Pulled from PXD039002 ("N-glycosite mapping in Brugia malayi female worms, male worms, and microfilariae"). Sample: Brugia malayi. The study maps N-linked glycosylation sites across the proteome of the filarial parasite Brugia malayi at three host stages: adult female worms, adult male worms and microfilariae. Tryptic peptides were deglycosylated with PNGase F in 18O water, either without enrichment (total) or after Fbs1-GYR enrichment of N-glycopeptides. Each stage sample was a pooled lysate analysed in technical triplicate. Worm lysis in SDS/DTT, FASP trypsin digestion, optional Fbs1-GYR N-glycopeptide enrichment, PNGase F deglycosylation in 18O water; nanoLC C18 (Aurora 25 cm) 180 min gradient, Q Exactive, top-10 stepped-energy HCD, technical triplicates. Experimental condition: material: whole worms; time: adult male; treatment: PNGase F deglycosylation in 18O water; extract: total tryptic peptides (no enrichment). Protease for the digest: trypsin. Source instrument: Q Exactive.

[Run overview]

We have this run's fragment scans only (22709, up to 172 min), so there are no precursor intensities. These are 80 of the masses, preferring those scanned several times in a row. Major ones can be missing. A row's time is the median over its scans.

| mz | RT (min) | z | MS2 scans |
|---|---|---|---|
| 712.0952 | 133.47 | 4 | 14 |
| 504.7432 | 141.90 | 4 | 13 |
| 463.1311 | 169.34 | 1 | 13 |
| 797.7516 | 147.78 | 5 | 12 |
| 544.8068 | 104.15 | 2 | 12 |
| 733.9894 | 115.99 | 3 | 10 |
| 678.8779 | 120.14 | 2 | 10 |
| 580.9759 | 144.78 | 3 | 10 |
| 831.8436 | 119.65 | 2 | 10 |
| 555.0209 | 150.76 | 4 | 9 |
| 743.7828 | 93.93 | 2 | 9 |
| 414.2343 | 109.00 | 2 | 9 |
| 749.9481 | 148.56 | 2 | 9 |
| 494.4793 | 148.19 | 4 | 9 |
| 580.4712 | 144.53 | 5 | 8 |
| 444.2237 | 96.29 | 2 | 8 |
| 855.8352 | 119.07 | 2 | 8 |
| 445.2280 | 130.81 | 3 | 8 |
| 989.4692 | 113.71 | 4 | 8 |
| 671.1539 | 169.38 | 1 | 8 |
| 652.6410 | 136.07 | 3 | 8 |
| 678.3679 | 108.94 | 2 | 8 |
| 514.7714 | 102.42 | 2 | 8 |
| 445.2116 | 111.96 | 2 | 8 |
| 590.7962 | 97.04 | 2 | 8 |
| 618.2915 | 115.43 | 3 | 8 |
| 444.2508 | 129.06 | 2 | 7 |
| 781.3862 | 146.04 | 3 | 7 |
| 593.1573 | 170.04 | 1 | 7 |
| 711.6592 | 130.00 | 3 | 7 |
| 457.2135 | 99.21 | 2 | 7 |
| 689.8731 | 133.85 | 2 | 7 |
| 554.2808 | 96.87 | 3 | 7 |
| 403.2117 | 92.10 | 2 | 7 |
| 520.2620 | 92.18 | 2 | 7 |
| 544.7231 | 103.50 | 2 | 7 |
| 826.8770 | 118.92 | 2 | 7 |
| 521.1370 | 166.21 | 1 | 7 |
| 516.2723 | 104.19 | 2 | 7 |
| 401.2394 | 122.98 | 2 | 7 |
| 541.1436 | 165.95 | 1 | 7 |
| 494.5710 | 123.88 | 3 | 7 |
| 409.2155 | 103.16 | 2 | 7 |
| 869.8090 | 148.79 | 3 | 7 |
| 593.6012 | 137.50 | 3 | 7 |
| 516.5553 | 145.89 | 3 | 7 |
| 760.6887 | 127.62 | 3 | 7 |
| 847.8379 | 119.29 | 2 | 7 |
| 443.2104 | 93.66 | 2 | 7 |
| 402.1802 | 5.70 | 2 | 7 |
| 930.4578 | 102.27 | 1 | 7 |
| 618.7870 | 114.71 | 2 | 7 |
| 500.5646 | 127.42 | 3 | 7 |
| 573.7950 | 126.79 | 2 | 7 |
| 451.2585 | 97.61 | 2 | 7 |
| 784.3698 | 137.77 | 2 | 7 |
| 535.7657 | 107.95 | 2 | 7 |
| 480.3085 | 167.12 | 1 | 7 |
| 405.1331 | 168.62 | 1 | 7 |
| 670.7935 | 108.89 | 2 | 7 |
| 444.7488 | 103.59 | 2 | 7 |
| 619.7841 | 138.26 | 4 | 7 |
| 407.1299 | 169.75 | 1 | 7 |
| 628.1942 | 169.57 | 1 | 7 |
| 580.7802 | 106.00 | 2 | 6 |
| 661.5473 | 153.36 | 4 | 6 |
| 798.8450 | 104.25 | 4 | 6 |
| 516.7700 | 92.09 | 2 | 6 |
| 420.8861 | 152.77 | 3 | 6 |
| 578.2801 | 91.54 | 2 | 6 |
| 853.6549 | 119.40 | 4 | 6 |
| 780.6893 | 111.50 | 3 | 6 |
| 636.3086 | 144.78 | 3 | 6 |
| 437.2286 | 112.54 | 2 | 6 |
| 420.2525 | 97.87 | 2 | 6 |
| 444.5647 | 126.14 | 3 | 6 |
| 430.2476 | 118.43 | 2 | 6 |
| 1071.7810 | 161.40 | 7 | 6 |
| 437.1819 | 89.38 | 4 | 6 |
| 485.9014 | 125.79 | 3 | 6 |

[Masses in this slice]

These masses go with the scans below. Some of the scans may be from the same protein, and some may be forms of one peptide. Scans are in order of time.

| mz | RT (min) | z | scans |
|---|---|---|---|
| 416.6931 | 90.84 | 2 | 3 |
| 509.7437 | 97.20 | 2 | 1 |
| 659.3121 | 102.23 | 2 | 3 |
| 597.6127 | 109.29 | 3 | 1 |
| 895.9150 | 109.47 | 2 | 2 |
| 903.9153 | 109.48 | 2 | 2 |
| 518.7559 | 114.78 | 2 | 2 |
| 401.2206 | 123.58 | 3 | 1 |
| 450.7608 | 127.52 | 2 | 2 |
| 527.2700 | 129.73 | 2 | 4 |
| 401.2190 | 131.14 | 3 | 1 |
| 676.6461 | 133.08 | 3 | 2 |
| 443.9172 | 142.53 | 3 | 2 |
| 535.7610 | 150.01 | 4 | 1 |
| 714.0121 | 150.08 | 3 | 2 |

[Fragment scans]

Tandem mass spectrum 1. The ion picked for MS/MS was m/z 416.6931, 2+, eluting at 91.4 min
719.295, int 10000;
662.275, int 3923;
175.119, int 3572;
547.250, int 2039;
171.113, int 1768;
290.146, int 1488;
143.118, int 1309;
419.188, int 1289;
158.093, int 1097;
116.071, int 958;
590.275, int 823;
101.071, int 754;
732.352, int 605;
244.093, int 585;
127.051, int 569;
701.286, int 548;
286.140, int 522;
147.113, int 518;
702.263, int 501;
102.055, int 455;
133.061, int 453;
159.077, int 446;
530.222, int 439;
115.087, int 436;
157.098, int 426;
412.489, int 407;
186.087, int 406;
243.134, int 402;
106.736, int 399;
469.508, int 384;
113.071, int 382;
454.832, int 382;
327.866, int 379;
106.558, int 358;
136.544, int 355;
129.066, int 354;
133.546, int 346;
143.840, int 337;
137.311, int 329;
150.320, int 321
Likeliest peptide: LGDQEDR - 99%
Protein: BMA-UNC-54 (bma-unc-54.2, A0A0K0JD94)
Annotation:
719.295, int 10000 "y6";
662.275, int 3923 "y5";
175.119, int 3572 "y1";
547.250, int 2039 "y4";
171.113, int 1768 "b2";
290.146, int 1488 "y2";
143.118, int 1309 "a2";
419.188, int 1289 "y3";
158.093, int 1097 "y1-NH3";
116.071, int 958 "none";
590.275, int 823 "none";
101.071, int 754 "Q immonium";
732.352, int 605 "none";
244.093, int 585 "DQ internal";
127.051, int 569 "none";
701.286, int 548 "y6-H2O";
286.140, int 522 "b3";
147.113, int 518 "none";
702.263, int 501 "y6-NH3";
102.055, int 455 "E immonium";
133.061, int 453 "none";
159.077, int 446 "none";
530.222, int 439 "y4-NH3";
115.087, int 436 "none";
157.098, int 426 "none";
412.489, int 407 "none";
186.087, int 406 "none";
243.134, int 402 "none";
106.736, int 399 "none";
469.508, int 384 "none";
113.071, int 382 "none";
454.832, int 382 "none";
327.866, int 379 "none";
106.558, int 358 "none";
136.544, int 355 "none";
129.066, int 354 "none";
133.546, int 346 "none";
143.840, int 337 "none";
137.311, int 329 "none";
150.320, int 321 "none"

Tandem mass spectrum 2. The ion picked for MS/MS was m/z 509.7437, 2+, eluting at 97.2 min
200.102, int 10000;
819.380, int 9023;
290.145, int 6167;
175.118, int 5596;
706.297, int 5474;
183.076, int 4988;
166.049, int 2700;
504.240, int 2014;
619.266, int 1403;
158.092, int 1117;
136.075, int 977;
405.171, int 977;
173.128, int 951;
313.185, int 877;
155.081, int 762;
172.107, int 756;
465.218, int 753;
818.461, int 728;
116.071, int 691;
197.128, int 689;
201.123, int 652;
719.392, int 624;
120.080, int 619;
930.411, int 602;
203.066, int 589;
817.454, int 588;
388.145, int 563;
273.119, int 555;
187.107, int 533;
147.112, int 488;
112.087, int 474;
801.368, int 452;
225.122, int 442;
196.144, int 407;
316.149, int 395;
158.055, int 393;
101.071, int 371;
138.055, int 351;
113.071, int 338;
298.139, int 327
Likeliest peptide: AQLSDVDDR - 99%
Protein: BMA-UNC-54 (bma-unc-54.2, A0A0K0JD94)
Annotation:
200.102, int 10000 "b2";
819.380, int 9023 "y7";
290.145, int 6167 "y2";
175.118, int 5596 "y1";
706.297, int 5474 "y6";
183.076, int 4988 "b2-NH3";
166.049, int 2700 "none";
504.240, int 2014 "y4";
619.266, int 1403 "y5";
158.092, int 1117 "y1-NH3";
136.075, int 977 "none";
405.171, int 977 "y3";
173.128, int 951 "LS-CO internal";
313.185, int 877 "b3";
155.081, int 762 "none";
172.107, int 756 "a2";
465.218, int 753 "y8-H2O^2";
818.461, int 728 "none";
116.071, int 691 "none";
197.128, int 689 "none";
201.123, int 652 "LS internal";
719.392, int 624 "none";
120.080, int 619 "none";
930.411, int 602 "y8-NH3";
203.066, int 589 "SD internal";
817.454, int 588 "none";
388.145, int 563 "y3-NH3";
273.119, int 555 "y2-NH3";
187.107, int 533 "none";
147.112, int 488 "none";
112.087, int 474 "R-NH3 immonium";
801.368, int 452 "y7-H2O";
225.122, int 442 "none";
196.144, int 407 "none";
316.149, int 395 "LSD internal";
158.055, int 393 "none";
101.071, int 371 "Q immonium";
138.055, int 351 "none";
113.071, int 338 "none";
298.139, int 327 "LSD-H2O internal"

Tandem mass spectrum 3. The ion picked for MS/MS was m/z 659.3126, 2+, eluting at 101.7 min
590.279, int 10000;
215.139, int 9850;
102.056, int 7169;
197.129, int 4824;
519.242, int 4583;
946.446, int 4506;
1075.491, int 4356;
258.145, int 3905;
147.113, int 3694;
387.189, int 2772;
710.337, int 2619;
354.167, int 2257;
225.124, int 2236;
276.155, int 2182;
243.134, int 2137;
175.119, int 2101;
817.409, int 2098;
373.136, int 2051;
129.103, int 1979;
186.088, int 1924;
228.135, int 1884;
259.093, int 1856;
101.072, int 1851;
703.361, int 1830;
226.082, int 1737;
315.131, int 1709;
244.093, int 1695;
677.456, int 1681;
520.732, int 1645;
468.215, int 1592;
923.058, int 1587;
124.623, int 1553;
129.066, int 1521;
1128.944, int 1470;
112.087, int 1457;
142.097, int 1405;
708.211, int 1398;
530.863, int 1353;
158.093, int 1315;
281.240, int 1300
Likeliest peptide: ELEENIANEEK - 99%
Protein: BMA-UNC-54 (bma-unc-54.2, A0A0K0JD94)
Annotation:
590.279, int 10000 "y5";
215.139, int 9850 "a2";
102.056, int 7169 "a1";
197.129, int 4824 "none";
519.242, int 4583 "y4";
946.446, int 4506 "y8";
1075.491, int 4356 "y9";
258.145, int 3905 "y2-H2O";
147.113, int 3694 "y1";
387.189, int 2772 "y3-H2O";
710.337, int 2619 "b6-H2O";
354.167, int 2257 "b3-H2O";
225.124, int 2236 "b2-H2O";
276.155, int 2182 "y2";
243.134, int 2137 "b2";
175.119, int 2101 "none";
817.409, int 2098 "y7";
373.136, int 2051 "EEN internal";
129.103, int 1979 "y1-H2O";
186.088, int 1924 "AN internal";
228.135, int 1884 "NI internal";
259.093, int 1856 "EE internal";
101.072, int 1851 "none";
703.361, int 1830 "y6";
226.082, int 1737 "EN-H2O internal";
315.131, int 1709 "ANE internal";
244.093, int 1695 "EN internal";
677.456, int 1681 "none";
520.732, int 1645 "none";
468.215, int 1592 "none";
923.058, int 1587 "none";
124.623, int 1553 "none";
129.066, int 1521 "none";
1128.944, int 1470 "none";
112.087, int 1457 "none";
142.097, int 1405 "none";
708.211, int 1398 "none";
530.863, int 1353 "none";
158.093, int 1315 "AN-CO internal";
281.240, int 1300 "none"

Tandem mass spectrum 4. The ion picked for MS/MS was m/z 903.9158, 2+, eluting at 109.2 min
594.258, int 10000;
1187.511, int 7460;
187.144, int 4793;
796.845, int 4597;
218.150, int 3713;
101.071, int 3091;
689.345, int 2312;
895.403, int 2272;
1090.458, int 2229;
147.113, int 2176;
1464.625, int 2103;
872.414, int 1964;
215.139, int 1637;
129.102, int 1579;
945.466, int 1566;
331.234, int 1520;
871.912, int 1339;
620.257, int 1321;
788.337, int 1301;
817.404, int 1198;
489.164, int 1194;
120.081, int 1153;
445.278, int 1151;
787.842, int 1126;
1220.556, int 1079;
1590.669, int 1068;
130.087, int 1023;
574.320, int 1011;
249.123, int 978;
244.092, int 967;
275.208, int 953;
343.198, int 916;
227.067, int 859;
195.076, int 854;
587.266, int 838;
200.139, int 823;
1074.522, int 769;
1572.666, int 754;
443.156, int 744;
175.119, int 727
Likeliest peptide: TLQDEM(+15.99)QQQDENIAK - 99%
Protein: BMA-UNC-54 (bma-unc-54.2, A0A0K0JD94)
Annotation:
594.258, int 10000 "none";
1187.511, int 7460 "none";
187.144, int 4793 "a2";
796.845, int 4597 "y13^2";
218.150, int 3713 "y2";
101.071, int 3091 "Q immonium";
689.345, int 2312 "y6";
895.403, int 2272 "p-NH3^2";
1090.458, int 2229 "none";
147.113, int 2176 "y1";
1464.625, int 2103 "y12";
872.414, int 1964 "p-CH4SO^2 M+1";
215.139, int 1637 "b2";
129.102, int 1579 "y1-H2O";
945.466, int 1566 "y8";
331.234, int 1520 "y3";
871.912, int 1339 "p-CH4SO^2";
620.257, int 1321 "none";
788.337, int 1301 "y13-NH3^2";
817.404, int 1198 "y7";
489.164, int 1194 "none";
120.081, int 1153 "none";
445.278, int 1151 "y4";
787.842, int 1126 "y13-H2O^2";
1220.556, int 1079 "y10";
1590.669, int 1068 "none";
130.087, int 1023 "y1-NH3";
574.320, int 1011 "y5";
249.123, int 978 "none";
244.092, int 967 "QD internal";
275.208, int 953 "none";
343.198, int 916 "b3";
227.067, int 859 "none";
195.076, int 854 "none";
587.266, int 838 "b5";
200.139, int 823 "y2-H2O";
1074.522, int 769 "none";
1572.666, int 754 "none";
443.156, int 744 "none";
175.119, int 727 "none"

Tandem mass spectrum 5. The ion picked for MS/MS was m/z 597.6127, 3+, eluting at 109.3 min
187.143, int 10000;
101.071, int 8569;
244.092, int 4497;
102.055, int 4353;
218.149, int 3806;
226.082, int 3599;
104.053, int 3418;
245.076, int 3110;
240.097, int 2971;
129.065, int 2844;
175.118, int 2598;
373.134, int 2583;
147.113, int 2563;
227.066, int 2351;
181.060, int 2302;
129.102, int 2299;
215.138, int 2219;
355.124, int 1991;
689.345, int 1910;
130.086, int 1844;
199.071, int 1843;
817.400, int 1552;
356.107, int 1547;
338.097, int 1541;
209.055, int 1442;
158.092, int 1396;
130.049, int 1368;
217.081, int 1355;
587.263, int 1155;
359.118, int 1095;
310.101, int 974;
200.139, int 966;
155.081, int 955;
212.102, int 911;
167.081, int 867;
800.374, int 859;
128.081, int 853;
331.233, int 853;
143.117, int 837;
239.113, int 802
Compared with scan 4, this peptide measures about 16.00 Da lighter. Shared peaks include that scan's b2, b5, y1, y2, y3, y6 and y7.
Likeliest peptide: TLQDEMQQQDENIAK - 99%
Protein: BMA-UNC-54 (bma-unc-54.2, A0A0K0JD94)
Annotation:
187.143, int 10000 "a2";
101.071, int 8569 "Q immonium";
244.092, int 4497 "none";
102.055, int 4353 "E immonium";
218.149, int 3806 "y2";
226.082, int 3599 "none";
104.053, int 3418 "M immonium";
245.076, int 3110 "none";
240.097, int 2971 "none";
129.065, int 2844 "none";
175.118, int 2598 "none";
373.134, int 2583 "QDE internal";
147.113, int 2563 "y1";
227.066, int 2351 "none";
181.060, int 2302 "none";
129.102, int 2299 "y1-H2O";
215.138, int 2219 "b2";
355.124, int 1991 "QDE-H2O internal";
689.345, int 1910 "y6";
130.086, int 1844 "y1-NH3";
199.071, int 1843 "none";
817.400, int 1552 "y7";
356.107, int 1547 "none";
338.097, int 1541 "none";
209.055, int 1442 "none";
158.092, int 1396 "none";
130.049, int 1368 "none";
217.081, int 1355 "none";
587.263, int 1155 "b5";
359.118, int 1095 "DEN internal";
310.101, int 974 "none";
200.139, int 966 "y2-H2O";
155.081, int 955 "none";
212.102, int 911 "none";
167.081, int 867 "none";
800.374, int 859 "y7-NH3";
128.081, int 853 "none";
331.233, int 853 "y3";
143.117, int 837 "none";
239.113, int 802 "none"

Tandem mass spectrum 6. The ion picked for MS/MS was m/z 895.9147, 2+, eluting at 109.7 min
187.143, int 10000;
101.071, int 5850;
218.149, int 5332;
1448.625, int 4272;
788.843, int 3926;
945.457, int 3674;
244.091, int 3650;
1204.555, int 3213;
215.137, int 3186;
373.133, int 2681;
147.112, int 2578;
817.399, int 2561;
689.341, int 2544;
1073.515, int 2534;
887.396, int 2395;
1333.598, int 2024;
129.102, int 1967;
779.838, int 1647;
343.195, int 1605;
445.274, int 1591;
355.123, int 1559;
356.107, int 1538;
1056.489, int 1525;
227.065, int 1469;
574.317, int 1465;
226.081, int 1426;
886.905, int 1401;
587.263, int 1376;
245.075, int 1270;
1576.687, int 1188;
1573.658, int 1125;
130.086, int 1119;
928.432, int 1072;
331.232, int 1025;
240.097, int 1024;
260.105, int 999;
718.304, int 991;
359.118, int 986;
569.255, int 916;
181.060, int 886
The same neutral mass as scan 5, in a different charge state and at about the same time. Recurring here: that scan's b2, b5, y1, y2, y3, y6 and y7.
Likeliest peptide: TLQDEMQQQDENIAK - 99%
Protein: BMA-UNC-54 (bma-unc-54.2, A0A0K0JD94)
Annotation:
187.143, int 10000 "a2";
101.071, int 5850 "Q immonium";
218.149, int 5332 "y2";
1448.625, int 4272 "y12";
788.843, int 3926 "y13^2";
945.457, int 3674 "y8";
244.091, int 3650 "QD internal";
1204.555, int 3213 "y10";
215.137, int 3186 "b2";
373.133, int 2681 "QDE internal";
147.112, int 2578 "y1";
817.399, int 2561 "y7";
689.341, int 2544 "y6";
1073.515, int 2534 "y9";
887.396, int 2395 "p-NH3^2";
1333.598, int 2024 "y11";
129.102, int 1967 "y1-H2O";
779.838, int 1647 "y13-H2O^2";
343.195, int 1605 "b3";
445.274, int 1591 "y4";
355.123, int 1559 "QDE-H2O internal";
356.107, int 1538 "none";
1056.489, int 1525 "y9-NH3";
227.065, int 1469 "DE-H2O internal";
574.317, int 1465 "y5";
226.081, int 1426 "none";
886.905, int 1401 "p-H2O^2";
587.263, int 1376 "b5";
245.075, int 1270 "DE internal";
1576.687, int 1188 "y13";
1573.658, int 1125 "b13";
130.086, int 1119 "y1-NH3";
928.432, int 1072 "y8-NH3";
331.232, int 1025 "y3";
240.097, int 1024 "none";
260.105, int 999 "MQ internal";
718.304, int 991 "b6";
359.118, int 986 "DEN internal";
569.255, int 916 "b5-H2O";
181.060, int 886 "none"

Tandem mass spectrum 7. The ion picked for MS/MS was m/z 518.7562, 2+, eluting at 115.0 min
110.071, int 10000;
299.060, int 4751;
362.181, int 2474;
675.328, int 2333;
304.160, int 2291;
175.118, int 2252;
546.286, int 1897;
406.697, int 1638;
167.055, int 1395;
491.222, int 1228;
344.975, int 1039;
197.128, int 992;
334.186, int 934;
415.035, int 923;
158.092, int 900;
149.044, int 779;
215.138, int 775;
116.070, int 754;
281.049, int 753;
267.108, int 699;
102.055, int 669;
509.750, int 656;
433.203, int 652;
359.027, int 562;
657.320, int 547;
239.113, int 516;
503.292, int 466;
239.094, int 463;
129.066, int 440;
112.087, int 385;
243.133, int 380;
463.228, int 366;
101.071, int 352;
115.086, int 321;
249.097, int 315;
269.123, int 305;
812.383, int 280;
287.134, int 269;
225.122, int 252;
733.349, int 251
Likeliest peptide: (-17.03)-QIHELEER - 99%
Protein: BMA-UNC-54 (bma-unc-54.2, A0A0K0JD94)
Annotation:
110.071, int 10000 "H immonium";
299.060, int 4751 "none";
362.181, int 2474 "b3";
675.328, int 2333 "y5";
304.160, int 2291 "y2";
175.118, int 2252 "y1";
546.286, int 1897 "y4";
406.697, int 1638 "y6^2";
167.055, int 1395 "none";
491.222, int 1228 "b4";
344.975, int 1039 "none";
197.128, int 992 "a2";
334.186, int 934 "a3";
415.035, int 923 "none";
158.092, int 900 "y1-NH3";
149.044, int 779 "none";
215.138, int 775 "EL-CO internal";
116.070, int 754 "none";
281.049, int 753 "none";
267.108, int 699 "HE internal";
102.055, int 669 "E immonium";
509.750, int 656 "p-H2O^2";
433.203, int 652 "y3";
359.027, int 562 "none";
657.320, int 547 "y5-H2O";
239.113, int 516 "HE-CO internal";
503.292, int 466 "none";
239.094, int 463 "none";
129.066, int 440 "none";
112.087, int 385 "R-NH3 immonium";
243.133, int 380 "EL internal";
463.228, int 366 "a4";
101.071, int 352 "Q immonium";
115.086, int 321 "none";
249.097, int 315 "HE-H2O internal";
269.123, int 305 "none";
812.383, int 280 "y6";
287.134, int 269 "y2-NH3";
225.122, int 252 "b2";
733.349, int 251 "b6"

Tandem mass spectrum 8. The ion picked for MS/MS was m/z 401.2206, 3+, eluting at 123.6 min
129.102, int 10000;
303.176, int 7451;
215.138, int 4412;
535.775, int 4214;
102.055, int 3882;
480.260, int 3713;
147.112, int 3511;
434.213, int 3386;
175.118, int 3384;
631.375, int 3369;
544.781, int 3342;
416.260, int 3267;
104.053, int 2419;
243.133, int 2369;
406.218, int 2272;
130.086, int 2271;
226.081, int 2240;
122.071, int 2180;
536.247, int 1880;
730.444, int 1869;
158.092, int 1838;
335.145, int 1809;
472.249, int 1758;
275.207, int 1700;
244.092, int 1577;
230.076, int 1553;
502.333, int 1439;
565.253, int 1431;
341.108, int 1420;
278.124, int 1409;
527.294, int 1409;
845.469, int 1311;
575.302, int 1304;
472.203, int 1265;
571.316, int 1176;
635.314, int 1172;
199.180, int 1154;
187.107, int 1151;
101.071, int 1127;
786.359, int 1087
Likeliest peptide: IENDVENLKK - 99%
Protein: BMA-UNC-54 (bma-unc-54.2, A0A0K0JD94)
Annotation:
129.102, int 10000 "y1-H2O";
303.176, int 7451 "none";
215.138, int 4412 "a2";
535.775, int 4214 "y9-H2O^2";
102.055, int 3882 "E immonium";
480.260, int 3713 "y8^2";
147.112, int 3511 "y1";
434.213, int 3386 "none";
175.118, int 3384 "none";
631.375, int 3369 "y5";
544.781, int 3342 "y9^2";
416.260, int 3267 "none";
104.053, int 2419 "none";
243.133, int 2369 "b2";
406.218, int 2272 "none";
130.086, int 2271 "y1-NH3";
226.081, int 2240 "none";
122.071, int 2180 "none";
536.247, int 1880 "none";
730.444, int 1869 "y6";
158.092, int 1838 "none";
335.145, int 1809 "none";
472.249, int 1758 "none";
275.207, int 1700 "y2";
244.092, int 1577 "none";
230.076, int 1553 "none";
502.333, int 1439 "y4";
565.253, int 1431 "none";
341.108, int 1420 "none";
278.124, int 1409 "none";
527.294, int 1409 "none";
845.469, int 1311 "y7";
575.302, int 1304 "none";
472.203, int 1265 "b4";
571.316, int 1176 "none";
635.314, int 1172 "none";
199.180, int 1154 "none";
187.107, int 1151 "none";
101.071, int 1127 "none";
786.359, int 1087 "none"

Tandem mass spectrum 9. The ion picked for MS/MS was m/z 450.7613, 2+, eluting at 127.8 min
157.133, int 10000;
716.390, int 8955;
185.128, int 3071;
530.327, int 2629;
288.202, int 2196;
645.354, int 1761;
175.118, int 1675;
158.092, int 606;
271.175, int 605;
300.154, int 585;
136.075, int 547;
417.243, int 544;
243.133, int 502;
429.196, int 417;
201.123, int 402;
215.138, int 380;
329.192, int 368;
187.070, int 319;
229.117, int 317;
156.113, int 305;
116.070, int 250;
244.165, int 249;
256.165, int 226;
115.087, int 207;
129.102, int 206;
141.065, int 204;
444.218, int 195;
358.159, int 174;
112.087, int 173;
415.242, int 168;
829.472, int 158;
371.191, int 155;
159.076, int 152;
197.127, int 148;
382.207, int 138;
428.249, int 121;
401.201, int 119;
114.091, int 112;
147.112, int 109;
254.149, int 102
Likeliest peptide: AIADLEIR - 99%
Protein: BMA-UNC-54 (bma-unc-54.2, A0A0K0JD94)
Annotation:
157.133, int 10000 "a2";
716.390, int 8955 "y6";
185.128, int 3071 "b2";
530.327, int 2629 "y4";
288.202, int 2196 "y2";
645.354, int 1761 "y5";
175.118, int 1675 "y1";
158.092, int 606 "y1-NH3";
271.175, int 605 "y2-NH3";
300.154, int 585 "IAD internal";
136.075, int 547 "none";
417.243, int 544 "y3";
243.133, int 502 "LE internal";
429.196, int 417 "ADLE internal";
201.123, int 402 "DL-CO internal";
215.138, int 380 "LE-CO internal";
329.192, int 368 "none";
187.070, int 319 "AD internal";
229.117, int 317 "DL internal";
156.113, int 305 "none";
116.070, int 250 "none";
244.165, int 249 "none";
256.165, int 226 "b3";
115.087, int 207 "none";
129.102, int 206 "none";
141.065, int 204 "none";
444.218, int 195 "none";
358.159, int 174 "DLE internal";
112.087, int 173 "R-NH3 immonium";
415.242, int 168 "y7^2";
829.472, int 158 "y7";
371.191, int 155 "b4";
159.076, int 152 "AD-CO internal";
197.127, int 148 "none";
382.207, int 138 "none";
428.249, int 121 "none";
401.201, int 119 "none";
114.091, int 112 "none";
147.112, int 109 "none";
254.149, int 102 "none"

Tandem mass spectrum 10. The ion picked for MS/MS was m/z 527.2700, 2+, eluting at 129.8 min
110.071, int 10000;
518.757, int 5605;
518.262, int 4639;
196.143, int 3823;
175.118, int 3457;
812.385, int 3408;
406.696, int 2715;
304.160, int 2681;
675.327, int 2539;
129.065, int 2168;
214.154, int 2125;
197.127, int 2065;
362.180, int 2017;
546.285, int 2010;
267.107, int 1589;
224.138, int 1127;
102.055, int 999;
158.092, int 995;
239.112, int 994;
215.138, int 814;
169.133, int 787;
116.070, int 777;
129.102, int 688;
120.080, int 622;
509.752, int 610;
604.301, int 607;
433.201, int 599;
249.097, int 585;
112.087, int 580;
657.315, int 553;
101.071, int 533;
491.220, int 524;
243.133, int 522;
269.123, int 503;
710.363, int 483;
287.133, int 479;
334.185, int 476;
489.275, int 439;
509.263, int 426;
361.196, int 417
Relative to scan 7, this peptide measures about 17.03 Da heavier. The peaks in common include that scan's y1, y2, y3, y4, y5, y6 and y6^2.
Likeliest peptide: QIHELEER - 99%
Protein: BMA-UNC-54 (bma-unc-54.2, A0A0K0JD94)
Annotation:
110.071, int 10000 "H immonium";
518.757, int 5605 "p-NH3^2";
518.262, int 4639 "p-H2O^2";
196.143, int 3823 "none";
175.118, int 3457 "y1";
812.385, int 3408 "y6";
406.696, int 2715 "y6^2";
304.160, int 2681 "y2";
675.327, int 2539 "y5";
129.065, int 2168 "none";
214.154, int 2125 "a2";
197.127, int 2065 "none";
362.180, int 2017 "b3-NH3";
546.285, int 2010 "y4";
267.107, int 1589 "HE internal";
224.138, int 1127 "b2-H2O";
102.055, int 999 "E immonium";
158.092, int 995 "y1-NH3";
239.112, int 994 "HE-CO internal";
215.138, int 814 "EL-CO internal";
169.133, int 787 "none";
116.070, int 777 "none";
129.102, int 688 "none";
120.080, int 622 "none";
509.752, int 610 "none";
604.301, int 607 "b5-NH3";
433.201, int 599 "y3";
249.097, int 585 "HE-H2O internal";
112.087, int 580 "R-NH3 immonium";
657.315, int 553 "y5-H2O";
101.071, int 533 "a1";
491.220, int 524 "b4-NH3";
243.133, int 522 "EL internal";
269.123, int 503 "none";
710.363, int 483 "none";
287.133, int 479 "y2-NH3";
334.185, int 476 "none";
489.275, int 439 "none";
509.263, int 426 "none";
361.196, int 417 "b3-H2O"

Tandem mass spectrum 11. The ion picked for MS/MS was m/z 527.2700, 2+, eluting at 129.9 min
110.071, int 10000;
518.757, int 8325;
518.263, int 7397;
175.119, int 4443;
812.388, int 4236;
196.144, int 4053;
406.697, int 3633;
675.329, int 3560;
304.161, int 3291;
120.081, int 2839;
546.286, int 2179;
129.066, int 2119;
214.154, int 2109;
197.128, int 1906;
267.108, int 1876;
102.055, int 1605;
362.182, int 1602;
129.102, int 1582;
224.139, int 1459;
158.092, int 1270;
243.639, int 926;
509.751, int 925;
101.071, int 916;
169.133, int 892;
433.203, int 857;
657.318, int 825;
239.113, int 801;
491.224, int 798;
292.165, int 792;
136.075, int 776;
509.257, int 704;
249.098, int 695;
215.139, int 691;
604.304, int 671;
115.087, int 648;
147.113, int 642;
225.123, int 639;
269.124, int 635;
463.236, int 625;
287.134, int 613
The same precursor as scan 10 and at about the same time. Recurring here: that scan's y1, y2, y3, y4, y5, y6 and y6^2.
Likeliest peptide: QIHELEER - 99%
Protein: BMA-UNC-54 (bma-unc-54.2, A0A0K0JD94)
Annotation:
110.071, int 10000 "H immonium";
518.757, int 8325 "p-NH3^2";
518.263, int 7397 "p-H2O^2";
175.119, int 4443 "y1";
812.388, int 4236 "y6";
196.144, int 4053 "none";
406.697, int 3633 "y6^2";
675.329, int 3560 "y5";
304.161, int 3291 "y2";
120.081, int 2839 "none";
546.286, int 2179 "y4";
129.066, int 2119 "none";
214.154, int 2109 "a2";
197.128, int 1906 "none";
267.108, int 1876 "HE internal";
102.055, int 1605 "E immonium";
362.182, int 1602 "b3-NH3";
129.102, int 1582 "none";
224.139, int 1459 "b2-H2O";
158.092, int 1270 "y1-NH3";
243.639, int 926 "none";
509.751, int 925 "none";
101.071, int 916 "a1";
169.133, int 892 "none";
433.203, int 857 "y3";
657.318, int 825 "y5-H2O";
239.113, int 801 "HE-CO internal";
491.224, int 798 "b4-NH3";
292.165, int 792 "none";
136.075, int 776 "none";
509.257, int 704 "none";
249.098, int 695 "HE-H2O internal";
215.139, int 691 "none";
604.304, int 671 "b5-NH3";
115.087, int 648 "none";
147.113, int 642 "none";
225.123, int 639 "b2-NH3";
269.124, int 635 "none";
463.236, int 625 "y7^2";
287.134, int 613 "y2-NH3"

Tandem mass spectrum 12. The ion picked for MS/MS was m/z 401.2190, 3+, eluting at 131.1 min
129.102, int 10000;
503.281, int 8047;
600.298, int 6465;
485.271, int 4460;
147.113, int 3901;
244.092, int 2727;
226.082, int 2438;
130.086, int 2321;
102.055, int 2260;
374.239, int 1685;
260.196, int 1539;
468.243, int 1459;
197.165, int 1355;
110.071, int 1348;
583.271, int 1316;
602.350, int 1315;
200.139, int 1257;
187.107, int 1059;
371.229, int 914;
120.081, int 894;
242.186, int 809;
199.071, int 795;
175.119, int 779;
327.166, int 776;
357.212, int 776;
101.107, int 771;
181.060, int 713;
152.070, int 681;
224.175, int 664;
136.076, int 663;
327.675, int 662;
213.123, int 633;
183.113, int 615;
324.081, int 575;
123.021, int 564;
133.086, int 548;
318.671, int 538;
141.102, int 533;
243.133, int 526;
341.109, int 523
Likeliest peptide: KIENDVENLK - 99%
Protein: BMA-UNC-54 (bma-unc-54.2, A0A0K0JD94)
Annotation:
129.102, int 10000 "y1-H2O";
503.281, int 8047 "y4";
600.298, int 6465 "b5";
485.271, int 4460 "b4";
147.113, int 3901 "y1";
244.092, int 2727 "EN internal";
226.082, int 2438 "EN-H2O internal";
130.086, int 2321 "y1-NH3";
102.055, int 2260 "E immonium";
374.239, int 1685 "y3";
260.196, int 1539 "y2";
468.243, int 1459 "b4-NH3";
197.165, int 1355 "none";
110.071, int 1348 "none";
583.271, int 1316 "b5-NH3";
602.350, int 1315 "y5";
200.139, int 1257 "none";
187.107, int 1059 "none";
371.229, int 914 "b3";
120.081, int 894 "none";
242.186, int 809 "b2";
199.071, int 795 "none";
175.119, int 779 "none";
327.166, int 776 "none";
357.212, int 776 "y3-NH3";
101.107, int 771 "a1";
181.060, int 713 "none";
152.070, int 681 "none";
224.175, int 664 "b2-H2O";
136.076, int 663 "none";
327.675, int 662 "none";
213.123, int 633 "none";
183.113, int 615 "none";
324.081, int 575 "none";
123.021, int 564 "none";
133.086, int 548 "none";
318.671, int 538 "none";
141.102, int 533 "none";
243.133, int 526 "IE internal";
341.109, int 523 "none"

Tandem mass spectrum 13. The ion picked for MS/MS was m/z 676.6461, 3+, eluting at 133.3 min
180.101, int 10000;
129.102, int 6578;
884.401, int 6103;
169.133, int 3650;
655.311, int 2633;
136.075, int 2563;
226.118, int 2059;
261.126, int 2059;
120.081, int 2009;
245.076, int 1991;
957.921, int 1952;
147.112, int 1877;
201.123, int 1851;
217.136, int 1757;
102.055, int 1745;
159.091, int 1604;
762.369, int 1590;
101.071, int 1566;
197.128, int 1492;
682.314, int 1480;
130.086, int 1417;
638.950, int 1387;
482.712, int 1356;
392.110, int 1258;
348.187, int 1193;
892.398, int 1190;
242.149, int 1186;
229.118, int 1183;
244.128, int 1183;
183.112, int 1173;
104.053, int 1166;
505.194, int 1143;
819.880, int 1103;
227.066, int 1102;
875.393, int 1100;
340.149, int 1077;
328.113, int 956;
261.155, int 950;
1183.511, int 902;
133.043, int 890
Likeliest peptide: LM(+15.99)EDLQVEEDKGNYSNK - 99%
Protein: BMA-UNC-54 (bma-unc-54.2, A0A0K0JD94)
Annotation:
180.101, int 10000 "none";
129.102, int 6578 "y1-H2O";
884.401, int 6103 "none";
169.133, int 3650 "none";
655.311, int 2633 "p-CH4SO^3";
136.075, int 2563 "Y immonium";
226.118, int 2059 "none";
261.126, int 2059 "b2";
120.081, int 2009 "none";
245.076, int 1991 "none";
957.921, int 1952 "y16^2";
147.112, int 1877 "y1";
201.123, int 1851 "none";
217.136, int 1757 "none";
102.055, int 1745 "E immonium";
159.091, int 1604 "none";
762.369, int 1590 "y13^2";
101.071, int 1566 "Q immonium";
197.128, int 1492 "b2-CH4SO";
682.314, int 1480 "y6";
130.086, int 1417 "y1-NH3";
638.950, int 1387 "y16^3";
482.712, int 1356 "none";
392.110, int 1258 "M(+15.99)ED internal";
348.187, int 1193 "y3";
892.398, int 1190 "none";
242.149, int 1186 "none";
229.118, int 1183 "none";
244.128, int 1183 "y2-NH3";
183.112, int 1173 "none";
104.053, int 1166 "M immonium";
505.194, int 1143 "b4";
819.880, int 1103 "y14^2";
227.066, int 1102 "none";
875.393, int 1100 "none";
340.149, int 1077 "none";
328.113, int 956 "none";
261.155, int 950 "y2";
1183.511, int 902 "y10";
133.043, int 890 "none"

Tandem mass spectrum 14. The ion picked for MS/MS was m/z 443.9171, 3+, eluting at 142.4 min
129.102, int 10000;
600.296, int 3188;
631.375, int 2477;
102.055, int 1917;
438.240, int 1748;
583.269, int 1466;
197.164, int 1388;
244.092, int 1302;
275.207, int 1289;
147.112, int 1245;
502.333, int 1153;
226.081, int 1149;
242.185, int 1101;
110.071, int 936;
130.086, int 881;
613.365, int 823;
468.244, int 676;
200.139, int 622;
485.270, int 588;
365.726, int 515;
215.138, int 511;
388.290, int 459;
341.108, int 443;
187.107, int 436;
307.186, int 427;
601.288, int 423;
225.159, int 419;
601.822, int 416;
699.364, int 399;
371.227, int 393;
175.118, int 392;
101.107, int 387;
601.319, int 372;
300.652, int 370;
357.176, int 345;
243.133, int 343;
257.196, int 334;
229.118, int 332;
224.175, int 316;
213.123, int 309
Compared with scan 8, this peptide measures about 128.09 Da heavier. The peaks in common include scan 8's y1, y2, y4 and y5. Moved by the same mass: that scan's b2 to 371.227 (b3 here), b4 to 600.296 (b5 here).
Likeliest peptide: KIENDVENLKK - 99%
Protein: BMA-UNC-54 (bma-unc-54.2, A0A0K0JD94)
Annotation:
129.102, int 10000 "y1-H2O";
600.296, int 3188 "b5";
631.375, int 2477 "y5";
102.055, int 1917 "E immonium";
438.240, int 1748 "p-NH3^3";
583.269, int 1466 "b5-NH3";
197.164, int 1388 "none";
244.092, int 1302 "EN internal";
275.207, int 1289 "y2";
147.112, int 1245 "y1";
502.333, int 1153 "y4";
226.081, int 1149 "EN-H2O internal";
242.185, int 1101 "b2";
110.071, int 936 "none";
130.086, int 881 "y1-NH3";
613.365, int 823 "y5-H2O";
468.244, int 676 "b4-NH3";
200.139, int 622 "none";
485.270, int 588 "b4";
365.726, int 515 "y6^2";
215.138, int 511 "IE-CO internal";
388.290, int 459 "y3";
341.108, int 443 "none";
187.107, int 436 "none";
307.186, int 427 "y5-H2O^2";
601.288, int 423 "none";
225.159, int 419 "b2-NH3";
601.822, int 416 "y10^2 M+1";
699.364, int 399 "b6";
371.227, int 393 "b3";
175.118, int 392 "none";
101.107, int 387 "a1";
601.319, int 372 "y10^2";
300.652, int 370 "b5^2";
357.176, int 345 "IEN internal";
243.133, int 343 "IE internal";
257.196, int 334 "y2-H2O";
229.118, int 332 "VE internal";
224.175, int 316 "b2-H2O";
213.123, int 309 "none"

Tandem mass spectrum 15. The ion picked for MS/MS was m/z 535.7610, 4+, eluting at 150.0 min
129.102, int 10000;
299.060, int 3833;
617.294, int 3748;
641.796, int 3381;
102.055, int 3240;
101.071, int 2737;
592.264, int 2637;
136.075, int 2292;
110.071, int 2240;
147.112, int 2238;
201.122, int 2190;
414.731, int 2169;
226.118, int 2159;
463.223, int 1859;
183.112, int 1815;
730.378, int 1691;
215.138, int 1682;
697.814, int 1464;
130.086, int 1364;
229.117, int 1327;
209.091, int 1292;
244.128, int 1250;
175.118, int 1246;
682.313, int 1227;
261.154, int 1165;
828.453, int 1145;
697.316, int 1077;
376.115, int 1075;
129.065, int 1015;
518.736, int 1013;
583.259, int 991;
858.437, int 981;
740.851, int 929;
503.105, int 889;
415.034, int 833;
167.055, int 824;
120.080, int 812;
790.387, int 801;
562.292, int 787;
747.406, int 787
Relative to scan 13, this peptide measures about 112.10 Da heavier. The peaks in common include scan 13's y1, y2 and y6. Moved by the same mass: that scan's b4 to 617.294 (b5 here).
Likeliest peptide: KLMEDLQVEEDKGNYSNK - 90%
Protein: BMA-UNC-54 (bma-unc-54.2, A0A0K0JD94)
Annotation:
129.102, int 10000 "y1-H2O";
299.060, int 3833 "none";
617.294, int 3748 "b5";
641.796, int 3381 "y11^2";
102.055, int 3240 "E immonium";
101.071, int 2737 "Q immonium";
592.264, int 2637 "y10^2";
136.075, int 2292 "Y immonium";
110.071, int 2240 "none";
147.112, int 2238 "y1";
201.122, int 2190 "none";
414.731, int 2169 "none";
226.118, int 2159 "none";
463.223, int 1859 "y8^2";
183.112, int 1815 "none";
730.378, int 1691 "b6";
215.138, int 1682 "none";
697.814, int 1464 "y12-NH3^2 M+1";
130.086, int 1364 "y1-NH3";
229.117, int 1327 "none";
209.091, int 1292 "none";
244.128, int 1250 "y2-NH3";
175.118, int 1246 "none";
682.313, int 1227 "y6";
261.154, int 1165 "y2";
828.453, int 1145 "none";
697.316, int 1077 "y12-NH3^2";
376.115, int 1075 "MED internal";
129.065, int 1015 "none";
518.736, int 1013 "y9-H2O^2";
583.259, int 991 "y10-H2O^2";
858.437, int 981 "b7";
740.851, int 929 "none";
503.105, int 889 "none";
415.034, int 833 "none";
167.055, int 824 "none";
120.080, int 812 "none";
790.387, int 801 "none";
562.292, int 787 "none";
747.406, int 787 "none"

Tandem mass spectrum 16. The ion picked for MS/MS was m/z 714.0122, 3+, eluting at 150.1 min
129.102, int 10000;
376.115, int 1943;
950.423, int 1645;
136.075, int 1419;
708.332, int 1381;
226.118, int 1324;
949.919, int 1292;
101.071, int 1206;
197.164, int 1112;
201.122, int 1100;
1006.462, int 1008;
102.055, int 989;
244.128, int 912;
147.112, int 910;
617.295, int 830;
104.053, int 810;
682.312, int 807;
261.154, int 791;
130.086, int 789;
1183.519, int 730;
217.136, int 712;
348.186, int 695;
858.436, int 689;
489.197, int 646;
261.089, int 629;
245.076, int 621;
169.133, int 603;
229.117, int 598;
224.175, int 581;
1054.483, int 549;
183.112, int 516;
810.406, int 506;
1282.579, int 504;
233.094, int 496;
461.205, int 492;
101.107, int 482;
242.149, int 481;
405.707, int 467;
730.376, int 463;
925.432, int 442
The same neutral mass as scan 15, at another charge and at about the same time. The peaks in common include that scan's b5, b6, b7, y1, y2 and y6.
Likeliest peptide: KLMEDLQVEEDKGNYSNK - 99%
Protein: BMA-UNC-54 (bma-unc-54.2, A0A0K0JD94)
Annotation:
129.102, int 10000 "y1-H2O";
376.115, int 1943 "MED internal";
950.423, int 1645 "y16^2 M+1";
136.075, int 1419 "Y immonium";
708.332, int 1381 "p-NH3^3";
226.118, int 1324 "none";
949.919, int 1292 "y16^2";
101.071, int 1206 "Q immonium";
197.164, int 1112 "none";
201.122, int 1100 "DL-CO internal";
1006.462, int 1008 "y17^2";
102.055, int 989 "E immonium";
244.128, int 912 "y2-NH3";
147.112, int 910 "y1";
617.295, int 830 "b5";
104.053, int 810 "M immonium";
682.312, int 807 "y6";
261.154, int 791 "y2";
130.086, int 789 "y1-NH3";
1183.519, int 730 "y10";
217.136, int 712 "none";
348.186, int 695 "y3";
858.436, int 689 "b7";
489.197, int 646 "LMED internal";
261.089, int 629 "ME internal";
245.076, int 621 "ED internal";
169.133, int 603 "none";
229.117, int 598 "DL internal";
224.175, int 581 "b2-H2O";
1054.483, int 549 "y9";
183.112, int 516 "none";
810.406, int 506 "y7";
1282.579, int 504 "y11";
233.094, int 496 "ME-CO internal";
461.205, int 492 "none";
101.107, int 482 "a1";
242.149, int 481 "LQ internal";
405.707, int 467 "y7^2";
730.376, int 463 "b6";
925.432, int 442 "y8"

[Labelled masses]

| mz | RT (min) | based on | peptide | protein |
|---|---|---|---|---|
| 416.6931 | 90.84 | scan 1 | LGDQEDR | bma-unc-54.2 |
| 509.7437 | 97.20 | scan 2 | AQLSDVDDR | bma-unc-54.2 |
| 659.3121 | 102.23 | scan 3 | ELEENIANEEK | bma-unc-54.2 |
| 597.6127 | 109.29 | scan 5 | TLQDEMQQQDENIAK | bma-unc-54.2 |
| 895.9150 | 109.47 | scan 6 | TLQDEMQQQDENIAK | bma-unc-54.2 |
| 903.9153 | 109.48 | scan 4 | TLQDEM(+15.99)QQQDENIAK | bma-unc-54.2 |
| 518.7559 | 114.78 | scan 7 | (-17.03)-QIHELEER | bma-unc-54.2 |
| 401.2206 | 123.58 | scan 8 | IENDVENLKK | bma-unc-54.2 |
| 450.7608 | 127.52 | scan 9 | AIADLEIR | bma-unc-54.2 |
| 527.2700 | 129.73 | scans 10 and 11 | QIHELEER | bma-unc-54.2 |
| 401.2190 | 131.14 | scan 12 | KIENDVENLK | bma-unc-54.2 |
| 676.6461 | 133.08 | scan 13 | LM(+15.99)EDLQVEEDKGNYSNK | bma-unc-54.2 |
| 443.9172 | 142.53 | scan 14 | KIENDVENLKK | bma-unc-54.2 |
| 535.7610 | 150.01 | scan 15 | KLMEDLQVEEDKGNYSNK | bma-unc-54.2 |
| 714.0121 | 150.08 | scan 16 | KLMEDLQVEEDKGNYSNK | bma-unc-54.2 |

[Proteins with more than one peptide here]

- Scans 1, 2, 3, 4, 5, 6, 7, 8, 9, 10, 11, 12, 13, 14, 15 and 16: 11 peptides of BMA-UNC-54 (bma-unc-54.2, A0A0K0JD94). These scans cover residues 865-875, 903-911, 925-939, 949-967, 984-998 and 1012-1029 of its 1957 residues.